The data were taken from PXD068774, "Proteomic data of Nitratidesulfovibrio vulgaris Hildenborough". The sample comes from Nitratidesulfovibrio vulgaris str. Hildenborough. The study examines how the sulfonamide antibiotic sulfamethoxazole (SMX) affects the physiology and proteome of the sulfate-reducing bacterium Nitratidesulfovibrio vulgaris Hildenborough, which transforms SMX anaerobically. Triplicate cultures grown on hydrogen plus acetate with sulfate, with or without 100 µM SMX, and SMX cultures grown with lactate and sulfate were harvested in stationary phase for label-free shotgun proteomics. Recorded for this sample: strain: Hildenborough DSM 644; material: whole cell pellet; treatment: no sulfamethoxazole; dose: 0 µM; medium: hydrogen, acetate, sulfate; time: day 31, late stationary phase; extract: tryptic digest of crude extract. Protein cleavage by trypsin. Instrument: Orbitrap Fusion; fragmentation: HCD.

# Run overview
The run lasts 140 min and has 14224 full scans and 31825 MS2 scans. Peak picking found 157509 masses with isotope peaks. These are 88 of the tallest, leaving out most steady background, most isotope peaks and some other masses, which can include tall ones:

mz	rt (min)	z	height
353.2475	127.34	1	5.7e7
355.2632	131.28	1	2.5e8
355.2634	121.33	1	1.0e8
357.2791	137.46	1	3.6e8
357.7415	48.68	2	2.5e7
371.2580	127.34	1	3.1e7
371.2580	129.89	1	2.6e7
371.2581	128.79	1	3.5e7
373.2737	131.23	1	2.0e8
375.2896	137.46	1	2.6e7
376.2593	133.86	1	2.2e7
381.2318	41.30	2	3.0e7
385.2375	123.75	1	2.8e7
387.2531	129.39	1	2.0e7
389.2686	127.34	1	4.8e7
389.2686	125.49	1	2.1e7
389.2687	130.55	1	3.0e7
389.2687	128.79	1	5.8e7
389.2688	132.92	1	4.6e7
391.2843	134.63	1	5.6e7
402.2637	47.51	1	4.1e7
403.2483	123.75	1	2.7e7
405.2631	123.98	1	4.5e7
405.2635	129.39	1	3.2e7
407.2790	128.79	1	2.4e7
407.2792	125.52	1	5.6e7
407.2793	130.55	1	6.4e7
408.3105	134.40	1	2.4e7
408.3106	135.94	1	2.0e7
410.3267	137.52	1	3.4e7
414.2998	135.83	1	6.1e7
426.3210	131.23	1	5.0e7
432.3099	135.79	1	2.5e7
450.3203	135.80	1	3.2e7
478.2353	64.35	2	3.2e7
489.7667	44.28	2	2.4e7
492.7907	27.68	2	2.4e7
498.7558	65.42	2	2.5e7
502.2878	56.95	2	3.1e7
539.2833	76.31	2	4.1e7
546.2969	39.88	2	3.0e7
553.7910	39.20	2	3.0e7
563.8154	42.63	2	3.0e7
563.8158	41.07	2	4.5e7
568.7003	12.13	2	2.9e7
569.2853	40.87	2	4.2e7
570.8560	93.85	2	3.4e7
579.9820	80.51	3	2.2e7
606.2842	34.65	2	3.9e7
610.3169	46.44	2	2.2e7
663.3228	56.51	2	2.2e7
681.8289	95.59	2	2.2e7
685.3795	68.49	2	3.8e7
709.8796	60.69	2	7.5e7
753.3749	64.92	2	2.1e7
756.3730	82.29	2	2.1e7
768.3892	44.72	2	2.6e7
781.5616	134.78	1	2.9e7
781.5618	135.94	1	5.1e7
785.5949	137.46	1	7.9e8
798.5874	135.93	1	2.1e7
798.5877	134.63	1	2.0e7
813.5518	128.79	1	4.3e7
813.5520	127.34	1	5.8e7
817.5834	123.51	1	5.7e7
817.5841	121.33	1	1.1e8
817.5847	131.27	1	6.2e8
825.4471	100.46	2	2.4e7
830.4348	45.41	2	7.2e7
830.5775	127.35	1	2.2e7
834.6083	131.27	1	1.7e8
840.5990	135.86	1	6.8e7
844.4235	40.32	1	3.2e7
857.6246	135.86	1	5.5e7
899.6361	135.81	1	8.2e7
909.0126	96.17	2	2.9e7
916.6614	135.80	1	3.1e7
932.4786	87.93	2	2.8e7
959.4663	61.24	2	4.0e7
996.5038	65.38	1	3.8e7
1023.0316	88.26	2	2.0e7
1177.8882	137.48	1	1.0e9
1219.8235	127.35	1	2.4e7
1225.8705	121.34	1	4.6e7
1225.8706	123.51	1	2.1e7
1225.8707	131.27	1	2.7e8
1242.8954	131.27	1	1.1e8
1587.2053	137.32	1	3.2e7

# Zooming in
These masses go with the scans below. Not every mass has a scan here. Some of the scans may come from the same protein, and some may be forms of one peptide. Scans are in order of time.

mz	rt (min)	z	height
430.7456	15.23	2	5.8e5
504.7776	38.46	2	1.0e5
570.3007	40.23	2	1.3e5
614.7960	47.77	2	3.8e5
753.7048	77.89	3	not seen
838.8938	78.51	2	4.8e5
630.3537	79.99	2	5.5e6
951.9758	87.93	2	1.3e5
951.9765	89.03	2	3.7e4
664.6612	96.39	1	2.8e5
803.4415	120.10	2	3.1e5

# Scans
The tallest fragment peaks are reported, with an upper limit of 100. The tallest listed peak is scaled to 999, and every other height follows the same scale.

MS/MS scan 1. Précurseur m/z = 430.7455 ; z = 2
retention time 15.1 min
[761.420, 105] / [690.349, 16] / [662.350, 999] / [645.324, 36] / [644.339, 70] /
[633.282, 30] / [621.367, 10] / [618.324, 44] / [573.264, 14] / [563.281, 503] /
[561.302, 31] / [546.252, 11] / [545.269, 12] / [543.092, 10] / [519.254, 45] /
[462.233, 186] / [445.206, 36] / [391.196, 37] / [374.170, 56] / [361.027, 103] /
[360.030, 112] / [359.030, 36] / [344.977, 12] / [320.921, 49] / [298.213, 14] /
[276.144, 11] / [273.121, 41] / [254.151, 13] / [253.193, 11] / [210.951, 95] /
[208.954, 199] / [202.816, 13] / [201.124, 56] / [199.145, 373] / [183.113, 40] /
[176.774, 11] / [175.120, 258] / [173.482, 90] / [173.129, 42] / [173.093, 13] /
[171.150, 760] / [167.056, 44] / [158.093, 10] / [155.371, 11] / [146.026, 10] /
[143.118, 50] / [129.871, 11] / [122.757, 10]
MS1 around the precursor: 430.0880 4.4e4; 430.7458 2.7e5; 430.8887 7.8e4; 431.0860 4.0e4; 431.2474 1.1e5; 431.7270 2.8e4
Labelled peaks: 175.120 = y1 +R | 391.196 = y3 +TD | 462.233 = y4 +A | 563.281 = y5 +T | 662.350 = y6 +V | 761.420 = y7 +V | 199.145 = b2 +VV | 298.213 = b3 +V | 158.093 = y1-NH3 | 273.121 = y2-NH3 | 374.170 = y3-NH3 | 445.206 = y4-NH3 | 545.269 = y5-H2O | 546.252 = y5-NH3 | 644.339 = y6-H2O | 645.324 = y6-NH3 | 171.150 = a2 | 173.093 = TA internal | 173.129 = VT-CO internal | 183.113 = VT-H2O internal | 201.124 = VT internal
Peptide: VVVTATDR [firm]
From: Hemolysin-type calcium-binding repeat protein (DVU_1012, Q72DB7)

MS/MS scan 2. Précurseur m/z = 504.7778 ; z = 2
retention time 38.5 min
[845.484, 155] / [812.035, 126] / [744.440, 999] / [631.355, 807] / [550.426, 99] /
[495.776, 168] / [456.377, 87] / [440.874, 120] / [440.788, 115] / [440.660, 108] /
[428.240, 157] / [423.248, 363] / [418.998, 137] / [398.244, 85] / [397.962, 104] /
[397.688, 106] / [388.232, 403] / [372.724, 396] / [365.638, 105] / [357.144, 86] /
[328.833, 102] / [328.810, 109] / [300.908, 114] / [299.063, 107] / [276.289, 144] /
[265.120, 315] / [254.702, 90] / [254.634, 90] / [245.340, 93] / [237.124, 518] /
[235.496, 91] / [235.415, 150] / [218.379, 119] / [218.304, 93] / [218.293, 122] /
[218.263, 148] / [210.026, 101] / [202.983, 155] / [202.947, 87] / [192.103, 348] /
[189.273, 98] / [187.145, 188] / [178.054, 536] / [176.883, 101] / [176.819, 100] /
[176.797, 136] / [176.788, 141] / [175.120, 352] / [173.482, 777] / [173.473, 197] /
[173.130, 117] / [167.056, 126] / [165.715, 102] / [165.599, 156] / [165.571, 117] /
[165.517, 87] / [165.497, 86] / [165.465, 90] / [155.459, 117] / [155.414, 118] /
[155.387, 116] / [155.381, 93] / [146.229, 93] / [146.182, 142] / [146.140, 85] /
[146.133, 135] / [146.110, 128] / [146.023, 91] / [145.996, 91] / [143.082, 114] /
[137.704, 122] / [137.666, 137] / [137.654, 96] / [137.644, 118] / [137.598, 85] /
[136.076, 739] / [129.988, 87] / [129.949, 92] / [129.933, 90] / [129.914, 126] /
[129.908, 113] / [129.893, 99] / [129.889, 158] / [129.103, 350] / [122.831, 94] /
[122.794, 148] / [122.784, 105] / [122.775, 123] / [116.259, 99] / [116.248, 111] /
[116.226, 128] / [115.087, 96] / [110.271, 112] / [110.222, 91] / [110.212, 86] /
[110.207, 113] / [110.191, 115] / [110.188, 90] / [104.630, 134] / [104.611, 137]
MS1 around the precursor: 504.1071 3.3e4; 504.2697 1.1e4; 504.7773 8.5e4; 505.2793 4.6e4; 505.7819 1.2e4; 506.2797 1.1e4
Labelled peaks: 175.120 = y1 +R | 388.232 = y3 +NV | 631.355 = y5 +KD | 744.440 = y6 +L | 372.724 = y6^2 | 845.484 = y7 +T | 423.248 = y7^2 | 265.120 = b2 +YT | 237.124 = a2 | 495.776 = precursor-H2O^2 | 136.076 = imm Y
Peptide: YTLKDNVR [firm]
From: Hemolysin-type calcium-binding repeat protein (DVU_1012, Q72DB7)

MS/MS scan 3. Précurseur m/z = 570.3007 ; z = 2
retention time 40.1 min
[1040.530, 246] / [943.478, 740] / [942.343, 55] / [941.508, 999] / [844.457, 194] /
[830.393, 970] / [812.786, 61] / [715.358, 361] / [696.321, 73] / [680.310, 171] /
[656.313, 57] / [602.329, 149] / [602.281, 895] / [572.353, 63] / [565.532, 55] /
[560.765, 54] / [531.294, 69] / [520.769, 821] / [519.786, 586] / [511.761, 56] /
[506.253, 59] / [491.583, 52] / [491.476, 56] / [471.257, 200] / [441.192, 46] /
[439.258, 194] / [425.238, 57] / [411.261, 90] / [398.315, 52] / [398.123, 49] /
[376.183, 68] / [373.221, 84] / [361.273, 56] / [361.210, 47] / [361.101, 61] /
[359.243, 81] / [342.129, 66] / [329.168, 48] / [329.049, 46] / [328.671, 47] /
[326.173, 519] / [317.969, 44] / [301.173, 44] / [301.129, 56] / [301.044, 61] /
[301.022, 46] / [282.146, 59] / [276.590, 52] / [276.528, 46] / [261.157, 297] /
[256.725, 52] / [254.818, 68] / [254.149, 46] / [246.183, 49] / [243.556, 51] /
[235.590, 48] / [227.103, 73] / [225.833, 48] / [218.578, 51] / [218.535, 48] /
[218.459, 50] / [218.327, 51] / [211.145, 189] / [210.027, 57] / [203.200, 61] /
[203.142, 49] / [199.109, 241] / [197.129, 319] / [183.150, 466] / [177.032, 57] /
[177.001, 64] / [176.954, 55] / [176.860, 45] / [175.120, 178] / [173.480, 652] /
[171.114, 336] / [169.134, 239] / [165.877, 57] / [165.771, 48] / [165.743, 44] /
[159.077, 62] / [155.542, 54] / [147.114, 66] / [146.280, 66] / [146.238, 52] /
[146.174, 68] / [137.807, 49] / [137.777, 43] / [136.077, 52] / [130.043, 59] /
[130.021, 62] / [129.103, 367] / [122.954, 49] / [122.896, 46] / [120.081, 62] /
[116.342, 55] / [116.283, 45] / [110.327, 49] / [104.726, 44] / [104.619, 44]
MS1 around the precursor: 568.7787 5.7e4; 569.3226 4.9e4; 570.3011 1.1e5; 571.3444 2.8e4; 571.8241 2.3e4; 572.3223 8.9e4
Labelled peaks: 147.114 = y1 +K | 261.157 = y3 +GG | 376.183 = y4 +N(+0.98) | 602.281 = y6 +PE | 830.393 = y8 +DL | 943.478 = y9 +L | 1040.530 = y10 +P | 520.769 = y10^2 | 197.129 = b2 +VP | 425.238 = b4 +LD | 129.103 = y1-H2O | 511.761 = y10-H2O^2 | 169.134 = a2 | 326.173 = PLD internal | 342.129 = PEN(+0.98) internal | 439.258 = PLDL internal
Peptide: VPLDLPEN(+0.98)GGK [firm]
From: Hemolysin-type calcium-binding repeat protein (DVU_1012, Q72DB7)

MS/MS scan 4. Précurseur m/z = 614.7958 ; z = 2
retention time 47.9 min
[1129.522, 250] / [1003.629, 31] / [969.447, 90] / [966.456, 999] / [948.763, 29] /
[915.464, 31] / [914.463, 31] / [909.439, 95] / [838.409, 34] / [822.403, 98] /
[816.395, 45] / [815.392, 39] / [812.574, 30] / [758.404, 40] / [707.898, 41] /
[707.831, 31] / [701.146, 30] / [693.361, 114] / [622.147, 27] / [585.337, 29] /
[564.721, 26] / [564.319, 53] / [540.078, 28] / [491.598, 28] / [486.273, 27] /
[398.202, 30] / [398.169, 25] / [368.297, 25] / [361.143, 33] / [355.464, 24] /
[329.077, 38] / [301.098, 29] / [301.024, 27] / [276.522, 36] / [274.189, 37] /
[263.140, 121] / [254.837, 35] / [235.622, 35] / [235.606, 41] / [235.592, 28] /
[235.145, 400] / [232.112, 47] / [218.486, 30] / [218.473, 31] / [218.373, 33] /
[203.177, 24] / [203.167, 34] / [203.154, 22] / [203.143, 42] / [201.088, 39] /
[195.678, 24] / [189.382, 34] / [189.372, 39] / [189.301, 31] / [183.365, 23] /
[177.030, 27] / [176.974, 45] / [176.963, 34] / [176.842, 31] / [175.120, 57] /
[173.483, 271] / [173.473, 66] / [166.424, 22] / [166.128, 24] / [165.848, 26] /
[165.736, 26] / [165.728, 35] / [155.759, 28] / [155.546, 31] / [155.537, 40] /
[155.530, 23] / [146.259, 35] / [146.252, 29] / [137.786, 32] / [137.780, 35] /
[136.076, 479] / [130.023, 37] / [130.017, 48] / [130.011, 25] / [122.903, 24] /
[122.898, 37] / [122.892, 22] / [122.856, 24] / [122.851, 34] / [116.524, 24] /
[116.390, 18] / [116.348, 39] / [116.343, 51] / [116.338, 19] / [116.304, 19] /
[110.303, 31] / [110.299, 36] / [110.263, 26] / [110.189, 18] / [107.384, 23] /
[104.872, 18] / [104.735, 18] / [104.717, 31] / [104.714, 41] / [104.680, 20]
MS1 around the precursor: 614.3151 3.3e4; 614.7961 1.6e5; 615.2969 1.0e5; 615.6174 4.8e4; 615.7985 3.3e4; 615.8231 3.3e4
Labelled peaks: 175.120 = y1 +R | 564.319 = y4 +FIE | 693.361 = y5 +E | 822.403 = y6 +E | 909.439 = y7 +S | 966.456 = y8 +G | 1129.522 = y9 +Y | 263.140 = b2 +VY | 235.145 = a2 | 136.076 = imm Y
Peptide: VYGSEEFIER [firm]
From: Hemolysin-type calcium-binding repeat protein (DVU_1012, Q72DB7)

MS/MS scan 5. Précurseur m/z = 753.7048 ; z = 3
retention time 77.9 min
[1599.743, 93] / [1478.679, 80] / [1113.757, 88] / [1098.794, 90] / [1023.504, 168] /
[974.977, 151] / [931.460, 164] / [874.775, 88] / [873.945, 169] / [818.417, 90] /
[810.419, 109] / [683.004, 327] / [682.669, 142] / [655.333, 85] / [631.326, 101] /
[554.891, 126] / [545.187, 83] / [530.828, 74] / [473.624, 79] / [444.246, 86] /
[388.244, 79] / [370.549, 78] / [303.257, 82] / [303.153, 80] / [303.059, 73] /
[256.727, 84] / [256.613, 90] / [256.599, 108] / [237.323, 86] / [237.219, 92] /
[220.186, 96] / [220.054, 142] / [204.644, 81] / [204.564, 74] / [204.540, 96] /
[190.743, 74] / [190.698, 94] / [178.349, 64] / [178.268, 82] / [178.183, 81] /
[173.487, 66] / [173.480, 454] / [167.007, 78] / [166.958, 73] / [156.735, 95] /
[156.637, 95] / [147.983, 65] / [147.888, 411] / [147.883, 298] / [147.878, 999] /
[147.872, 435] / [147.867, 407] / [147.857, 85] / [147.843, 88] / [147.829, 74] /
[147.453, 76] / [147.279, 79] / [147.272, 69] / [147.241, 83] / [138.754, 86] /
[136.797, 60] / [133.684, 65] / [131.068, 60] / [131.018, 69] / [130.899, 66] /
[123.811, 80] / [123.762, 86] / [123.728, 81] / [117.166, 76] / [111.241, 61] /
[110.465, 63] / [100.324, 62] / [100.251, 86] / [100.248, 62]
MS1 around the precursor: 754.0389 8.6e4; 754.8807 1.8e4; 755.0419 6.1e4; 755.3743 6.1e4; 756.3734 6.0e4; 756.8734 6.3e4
Labelled peaks: 388.244 = y3 +GRR | 873.945 = y16^2 | 931.460 = y17^2 +D | 974.977 = y18^2 +S | 1023.504 = y19^2 +P | 682.669 = y19^3 | 683.004 = y19^3+i
Peptide: AAAPSDGADITDASIWTLDGRR [tentative]
From: Hemolysin-type calcium-binding repeat protein (DVU_1012, Q72DB7), if the peptide is right

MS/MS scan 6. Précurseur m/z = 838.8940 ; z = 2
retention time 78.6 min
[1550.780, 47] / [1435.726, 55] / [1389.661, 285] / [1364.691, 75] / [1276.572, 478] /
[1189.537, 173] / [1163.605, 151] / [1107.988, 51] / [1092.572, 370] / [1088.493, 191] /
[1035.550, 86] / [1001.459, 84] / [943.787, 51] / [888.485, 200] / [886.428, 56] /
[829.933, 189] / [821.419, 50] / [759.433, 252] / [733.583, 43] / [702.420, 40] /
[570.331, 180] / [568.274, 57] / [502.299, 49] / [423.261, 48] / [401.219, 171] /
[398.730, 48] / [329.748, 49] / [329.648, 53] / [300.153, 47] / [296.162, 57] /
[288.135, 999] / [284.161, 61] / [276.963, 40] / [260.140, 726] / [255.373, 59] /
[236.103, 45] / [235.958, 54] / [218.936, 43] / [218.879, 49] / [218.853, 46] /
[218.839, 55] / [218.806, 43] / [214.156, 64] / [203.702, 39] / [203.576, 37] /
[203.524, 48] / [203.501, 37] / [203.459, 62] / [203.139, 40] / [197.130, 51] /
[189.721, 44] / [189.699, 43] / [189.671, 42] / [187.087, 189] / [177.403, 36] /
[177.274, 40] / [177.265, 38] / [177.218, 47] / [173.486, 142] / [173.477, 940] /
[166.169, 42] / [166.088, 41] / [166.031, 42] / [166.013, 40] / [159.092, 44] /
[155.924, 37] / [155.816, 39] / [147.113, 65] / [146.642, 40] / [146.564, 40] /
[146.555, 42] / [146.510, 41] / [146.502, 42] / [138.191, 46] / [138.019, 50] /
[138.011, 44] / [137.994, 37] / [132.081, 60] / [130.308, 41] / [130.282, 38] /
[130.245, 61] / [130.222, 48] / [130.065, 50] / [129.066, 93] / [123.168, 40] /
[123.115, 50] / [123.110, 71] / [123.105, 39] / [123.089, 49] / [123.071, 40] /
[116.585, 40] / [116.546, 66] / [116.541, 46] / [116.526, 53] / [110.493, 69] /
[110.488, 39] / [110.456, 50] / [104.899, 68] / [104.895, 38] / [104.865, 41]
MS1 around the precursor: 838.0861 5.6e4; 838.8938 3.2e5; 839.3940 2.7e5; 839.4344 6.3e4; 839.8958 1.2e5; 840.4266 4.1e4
Labelled peaks: 147.113 = y1 +K | 423.261 = y3 +YI | 570.331 = y4 +F | 886.428 = y7 +NSD | 1001.459 = y8 +D | 1088.493 = y9 +S | 1189.537 = y10 +T | 1276.572 = y11 +S | 1389.661 = y12 +L | 288.135 = b2 +TW | 401.219 = b3 +L | 260.140 = a2 | 159.092 = imm W
Peptide: TWLSTSDNSDFYIK [firm]
From: Hemolysin-type calcium-binding repeat protein (DVU_1012, Q72DB7)
Probable co-eluting peptide: QIASNAGFEGSIVVER (2+, m/z 838.93): 502.299 = y4 | 702.420 = y6 | 759.433 = y7 | 888.485 = y8 | 1035.550 = y9 | 1092.572 = y10 | 1163.605 = y11 | 1364.691 = y13 | 1435.726 = y14

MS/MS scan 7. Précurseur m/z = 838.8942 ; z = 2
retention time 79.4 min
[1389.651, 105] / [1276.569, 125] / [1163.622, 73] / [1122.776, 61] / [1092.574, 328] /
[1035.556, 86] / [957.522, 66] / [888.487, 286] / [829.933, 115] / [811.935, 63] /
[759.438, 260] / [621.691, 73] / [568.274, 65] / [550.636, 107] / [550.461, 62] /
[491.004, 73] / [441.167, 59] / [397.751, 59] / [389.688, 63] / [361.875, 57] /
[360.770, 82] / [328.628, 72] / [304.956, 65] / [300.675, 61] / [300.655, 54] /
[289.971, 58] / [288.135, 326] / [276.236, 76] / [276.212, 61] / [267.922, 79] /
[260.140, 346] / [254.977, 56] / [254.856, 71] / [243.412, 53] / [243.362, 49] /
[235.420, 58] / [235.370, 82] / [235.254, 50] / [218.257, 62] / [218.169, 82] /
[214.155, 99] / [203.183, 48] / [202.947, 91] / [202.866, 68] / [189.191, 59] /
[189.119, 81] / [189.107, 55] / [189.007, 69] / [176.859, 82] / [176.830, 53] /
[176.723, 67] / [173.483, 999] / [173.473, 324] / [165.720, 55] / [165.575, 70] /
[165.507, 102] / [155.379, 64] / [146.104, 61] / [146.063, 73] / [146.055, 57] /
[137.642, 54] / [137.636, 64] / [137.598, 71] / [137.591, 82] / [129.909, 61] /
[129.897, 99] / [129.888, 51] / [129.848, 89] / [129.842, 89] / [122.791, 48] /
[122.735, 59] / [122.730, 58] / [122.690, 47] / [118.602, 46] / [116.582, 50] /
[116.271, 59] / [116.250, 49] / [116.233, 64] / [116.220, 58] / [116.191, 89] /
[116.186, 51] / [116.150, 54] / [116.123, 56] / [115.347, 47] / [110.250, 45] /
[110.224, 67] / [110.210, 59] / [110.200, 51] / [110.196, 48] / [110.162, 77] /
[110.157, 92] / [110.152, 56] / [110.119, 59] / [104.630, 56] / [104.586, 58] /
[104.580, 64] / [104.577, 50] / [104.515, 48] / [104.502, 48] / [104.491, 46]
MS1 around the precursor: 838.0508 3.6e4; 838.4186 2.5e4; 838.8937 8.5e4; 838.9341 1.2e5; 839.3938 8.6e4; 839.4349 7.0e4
Same precursor as scan 6. The peaks in common include that scan's b2, y11 and y12.
Labelled peaks: 1276.569 = y11 | 1389.651 = y12 +L | 288.135 = b2 +TW | 260.140 = a2
Peptide: TWLSTSDNSDFYIK [tentative]
From: Hemolysin-type calcium-binding repeat protein (DVU_1012, Q72DB7), if the peptide is right

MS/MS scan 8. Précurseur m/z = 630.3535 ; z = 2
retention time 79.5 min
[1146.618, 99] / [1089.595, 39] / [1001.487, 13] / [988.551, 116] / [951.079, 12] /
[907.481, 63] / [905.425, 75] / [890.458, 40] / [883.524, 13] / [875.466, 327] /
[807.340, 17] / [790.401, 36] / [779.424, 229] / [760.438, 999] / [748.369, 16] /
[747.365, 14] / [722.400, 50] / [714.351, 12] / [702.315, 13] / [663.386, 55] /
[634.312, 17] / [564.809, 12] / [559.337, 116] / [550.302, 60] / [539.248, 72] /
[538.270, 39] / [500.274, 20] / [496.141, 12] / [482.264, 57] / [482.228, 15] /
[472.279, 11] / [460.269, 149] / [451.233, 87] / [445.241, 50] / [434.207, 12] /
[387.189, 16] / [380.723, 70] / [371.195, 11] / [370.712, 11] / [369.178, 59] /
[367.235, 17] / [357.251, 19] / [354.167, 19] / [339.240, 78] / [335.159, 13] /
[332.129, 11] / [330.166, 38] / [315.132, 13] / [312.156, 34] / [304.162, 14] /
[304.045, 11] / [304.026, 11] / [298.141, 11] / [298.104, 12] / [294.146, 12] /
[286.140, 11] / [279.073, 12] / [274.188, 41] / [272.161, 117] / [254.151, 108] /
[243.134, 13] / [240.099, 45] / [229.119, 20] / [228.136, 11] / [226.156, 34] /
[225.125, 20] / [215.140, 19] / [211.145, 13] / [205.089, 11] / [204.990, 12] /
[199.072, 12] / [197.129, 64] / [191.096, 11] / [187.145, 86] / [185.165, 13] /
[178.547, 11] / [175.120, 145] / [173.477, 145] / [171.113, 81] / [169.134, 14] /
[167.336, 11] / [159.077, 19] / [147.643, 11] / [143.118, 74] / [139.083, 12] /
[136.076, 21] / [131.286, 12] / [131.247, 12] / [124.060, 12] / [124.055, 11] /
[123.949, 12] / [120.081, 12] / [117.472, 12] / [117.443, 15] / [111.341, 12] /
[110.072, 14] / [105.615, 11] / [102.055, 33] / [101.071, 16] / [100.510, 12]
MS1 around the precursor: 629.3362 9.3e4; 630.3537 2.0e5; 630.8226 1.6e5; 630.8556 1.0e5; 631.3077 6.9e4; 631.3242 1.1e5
Labelled peaks: 175.120 = y1 +R | 304.162 = y2 +E | 451.233 = y3 +F | 550.302 = y4 +V | 663.386 = y5 +L | 760.438 = y6 +P | 380.723 = y6^2 | 875.466 = y7 +D | 988.551 = y8 +L | 1089.595 = y9 +T | 1146.618 = y10 +G | 171.113 = b2 +LG | 272.161 = b3 +T | 500.274 = b5 +LD | 434.207 = y3-NH3 | 564.809 = y10-H2O^2 | 254.151 = b3-H2O | 367.235 = b4-H2O | 482.264 = b5-H2O | 143.118 = a2 | 472.279 = a5 | 159.077 = GT internal | 187.145 = TL-CO internal | 197.129 = TL-H2O internal | 211.145 = PL internal | 215.140 = TL internal | 229.119 = LD internal | 312.156 = TLD-H2O internal | 330.166 = TLD internal | 387.189 = GTLD internal | 102.055 = imm E | 120.081 = imm F
Peptide: LGTLDPLVFER [firm]
From: Hemolysin-type calcium-binding repeat protein (DVU_1012, Q72DB7)

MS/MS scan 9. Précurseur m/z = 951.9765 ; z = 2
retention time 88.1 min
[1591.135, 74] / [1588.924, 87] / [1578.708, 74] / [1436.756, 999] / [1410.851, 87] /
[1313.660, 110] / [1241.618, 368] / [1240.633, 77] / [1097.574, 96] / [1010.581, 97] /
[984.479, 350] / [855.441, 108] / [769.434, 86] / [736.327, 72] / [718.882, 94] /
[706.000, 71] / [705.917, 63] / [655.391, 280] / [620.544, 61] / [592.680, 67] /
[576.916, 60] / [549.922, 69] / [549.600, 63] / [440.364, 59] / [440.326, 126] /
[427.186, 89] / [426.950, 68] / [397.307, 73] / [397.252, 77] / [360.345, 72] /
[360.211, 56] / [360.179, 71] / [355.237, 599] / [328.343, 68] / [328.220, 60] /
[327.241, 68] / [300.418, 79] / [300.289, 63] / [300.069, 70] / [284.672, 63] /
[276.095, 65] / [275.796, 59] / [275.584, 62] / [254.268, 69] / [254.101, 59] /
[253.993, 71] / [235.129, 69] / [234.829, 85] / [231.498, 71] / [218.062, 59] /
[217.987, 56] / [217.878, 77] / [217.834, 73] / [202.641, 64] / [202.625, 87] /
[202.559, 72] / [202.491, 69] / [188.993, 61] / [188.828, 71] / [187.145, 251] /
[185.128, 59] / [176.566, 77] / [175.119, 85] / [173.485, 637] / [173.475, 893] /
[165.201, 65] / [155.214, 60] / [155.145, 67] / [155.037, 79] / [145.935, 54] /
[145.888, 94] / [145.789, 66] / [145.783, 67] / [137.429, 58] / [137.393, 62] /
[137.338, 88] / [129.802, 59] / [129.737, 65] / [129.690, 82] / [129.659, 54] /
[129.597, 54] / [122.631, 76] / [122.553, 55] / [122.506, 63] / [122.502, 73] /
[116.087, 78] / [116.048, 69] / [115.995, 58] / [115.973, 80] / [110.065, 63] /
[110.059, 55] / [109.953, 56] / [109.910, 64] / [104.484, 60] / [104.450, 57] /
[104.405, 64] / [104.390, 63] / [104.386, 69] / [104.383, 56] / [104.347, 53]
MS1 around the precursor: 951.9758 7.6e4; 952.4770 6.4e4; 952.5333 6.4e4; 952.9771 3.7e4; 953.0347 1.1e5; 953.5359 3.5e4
Labelled peaks: 175.119 = y1 +R | 855.441 = y7 | 984.479 = y8 +E | 1097.574 = y9 +I | 1241.618 = y11 +GS | 187.145 = a2
Peptide: TITSSTAGSIEFTGLFDR [good]
From: Hemolysin-type calcium-binding repeat protein (DVU_1012, Q72DB7)

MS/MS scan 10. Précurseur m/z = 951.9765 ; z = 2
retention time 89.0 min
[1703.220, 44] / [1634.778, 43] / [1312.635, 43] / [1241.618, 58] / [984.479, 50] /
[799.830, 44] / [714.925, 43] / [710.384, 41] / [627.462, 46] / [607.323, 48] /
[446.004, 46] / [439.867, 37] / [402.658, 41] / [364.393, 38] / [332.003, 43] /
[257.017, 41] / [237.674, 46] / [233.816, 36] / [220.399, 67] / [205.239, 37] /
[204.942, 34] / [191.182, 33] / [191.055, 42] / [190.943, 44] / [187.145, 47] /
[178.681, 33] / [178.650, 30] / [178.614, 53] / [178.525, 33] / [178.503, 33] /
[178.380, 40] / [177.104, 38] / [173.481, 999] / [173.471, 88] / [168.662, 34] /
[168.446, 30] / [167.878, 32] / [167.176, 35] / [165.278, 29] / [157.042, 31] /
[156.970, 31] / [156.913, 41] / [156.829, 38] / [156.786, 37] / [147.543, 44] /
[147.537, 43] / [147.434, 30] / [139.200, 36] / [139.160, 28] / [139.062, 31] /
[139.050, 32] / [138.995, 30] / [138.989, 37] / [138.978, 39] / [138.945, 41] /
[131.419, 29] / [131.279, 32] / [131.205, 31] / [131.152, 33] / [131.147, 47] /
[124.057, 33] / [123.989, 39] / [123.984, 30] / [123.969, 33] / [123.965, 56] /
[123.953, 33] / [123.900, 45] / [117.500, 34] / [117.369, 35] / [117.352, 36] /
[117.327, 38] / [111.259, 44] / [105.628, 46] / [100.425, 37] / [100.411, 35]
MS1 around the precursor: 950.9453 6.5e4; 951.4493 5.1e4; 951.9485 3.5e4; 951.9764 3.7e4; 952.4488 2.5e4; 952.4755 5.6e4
Labelled peaks: 607.323 = y5 | 984.479 = y8 +EFT | 1241.618 = y11 +GSI | 1312.635 = y12 +A | 187.145 = a2
Peptide: TITSSTAGSIEFTGLFDR [tentative]
From: Hemolysin-type calcium-binding repeat protein (DVU_1012, Q72DB7), if the peptide is right

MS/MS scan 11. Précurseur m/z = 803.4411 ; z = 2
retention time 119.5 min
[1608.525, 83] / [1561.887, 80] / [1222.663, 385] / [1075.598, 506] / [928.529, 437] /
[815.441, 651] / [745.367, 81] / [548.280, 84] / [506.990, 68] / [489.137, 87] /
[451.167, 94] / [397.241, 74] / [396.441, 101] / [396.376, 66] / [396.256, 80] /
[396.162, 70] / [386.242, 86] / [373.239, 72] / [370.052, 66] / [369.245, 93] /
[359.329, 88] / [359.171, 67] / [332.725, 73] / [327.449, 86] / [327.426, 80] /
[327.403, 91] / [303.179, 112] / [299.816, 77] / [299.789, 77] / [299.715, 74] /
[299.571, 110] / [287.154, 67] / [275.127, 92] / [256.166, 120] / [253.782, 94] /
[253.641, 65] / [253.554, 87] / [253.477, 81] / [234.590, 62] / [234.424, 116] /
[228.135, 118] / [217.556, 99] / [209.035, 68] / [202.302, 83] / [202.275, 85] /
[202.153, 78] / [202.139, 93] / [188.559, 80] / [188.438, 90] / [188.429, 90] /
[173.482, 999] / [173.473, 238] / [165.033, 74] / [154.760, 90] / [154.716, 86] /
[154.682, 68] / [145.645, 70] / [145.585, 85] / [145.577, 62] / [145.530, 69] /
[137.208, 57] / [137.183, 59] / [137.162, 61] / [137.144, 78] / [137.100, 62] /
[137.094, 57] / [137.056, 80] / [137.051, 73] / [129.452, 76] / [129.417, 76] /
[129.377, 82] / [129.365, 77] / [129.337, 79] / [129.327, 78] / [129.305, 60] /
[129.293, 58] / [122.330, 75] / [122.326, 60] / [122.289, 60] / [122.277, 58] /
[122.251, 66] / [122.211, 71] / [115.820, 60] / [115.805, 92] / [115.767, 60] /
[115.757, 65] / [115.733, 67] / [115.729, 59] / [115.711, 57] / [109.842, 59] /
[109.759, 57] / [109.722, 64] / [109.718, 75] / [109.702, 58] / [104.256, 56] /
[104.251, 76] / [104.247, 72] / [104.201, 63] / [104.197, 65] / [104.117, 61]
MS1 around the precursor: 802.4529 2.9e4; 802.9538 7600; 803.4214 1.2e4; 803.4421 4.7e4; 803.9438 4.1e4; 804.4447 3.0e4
Labelled peaks: 303.179 = y3 +GAR | 815.441 = y8 | 928.529 = y9 +L | 1075.598 = y10 +F | 1222.663 = y11 +F | 256.166 = b3 +GVV | 228.135 = VGA internal
Peptide: GVVQFFLGDQLVGAR [good]
From: Hemolysin-type calcium-binding repeat protein (DVU_1012, Q72DB7)

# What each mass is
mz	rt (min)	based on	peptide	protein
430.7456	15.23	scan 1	VVVTATDR	Hemolysin-type calcium-binding repeat protein (Q72DB7)
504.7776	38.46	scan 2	YTLKDNVR	Hemolysin-type calcium-binding repeat protein (Q72DB7)
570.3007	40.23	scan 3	VPLDLPEN(+0.98)GGK	Hemolysin-type calcium-binding repeat protein (Q72DB7)
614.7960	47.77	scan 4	VYGSEEFIER	Hemolysin-type calcium-binding repeat protein (Q72DB7)
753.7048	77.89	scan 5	AAAPSDGADITDASIWTLDGRR (uncertain)	Hemolysin-type calcium-binding repeat protein (Q72DB7), if the peptide is right
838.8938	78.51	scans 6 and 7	TWLSTSDNSDFYIK	Hemolysin-type calcium-binding repeat protein (Q72DB7)
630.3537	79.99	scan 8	LGTLDPLVFER	Hemolysin-type calcium-binding repeat protein (Q72DB7)
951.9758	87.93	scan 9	TITSSTAGSIEFTGLFDR	Hemolysin-type calcium-binding repeat protein (Q72DB7)
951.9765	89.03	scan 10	TITSSTAGSIEFTGLFDR (uncertain)	Hemolysin-type calcium-binding repeat protein (Q72DB7), if the peptide is right
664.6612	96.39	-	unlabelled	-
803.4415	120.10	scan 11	GVVQFFLGDQLVGAR	Hemolysin-type calcium-binding repeat protein (Q72DB7)

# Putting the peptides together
- Scans 1, 2, 3, 4, 6, 8, 9 and 11: 8 peptides of Hemolysin-type calcium-binding repeat protein (DVU_1012, Q72DB7). These scans cover residues 137-147, 486-495, 622-676, 802-812 and 951-958 of its 3038 residues. Scans 5, 7 and 10 may belong here too.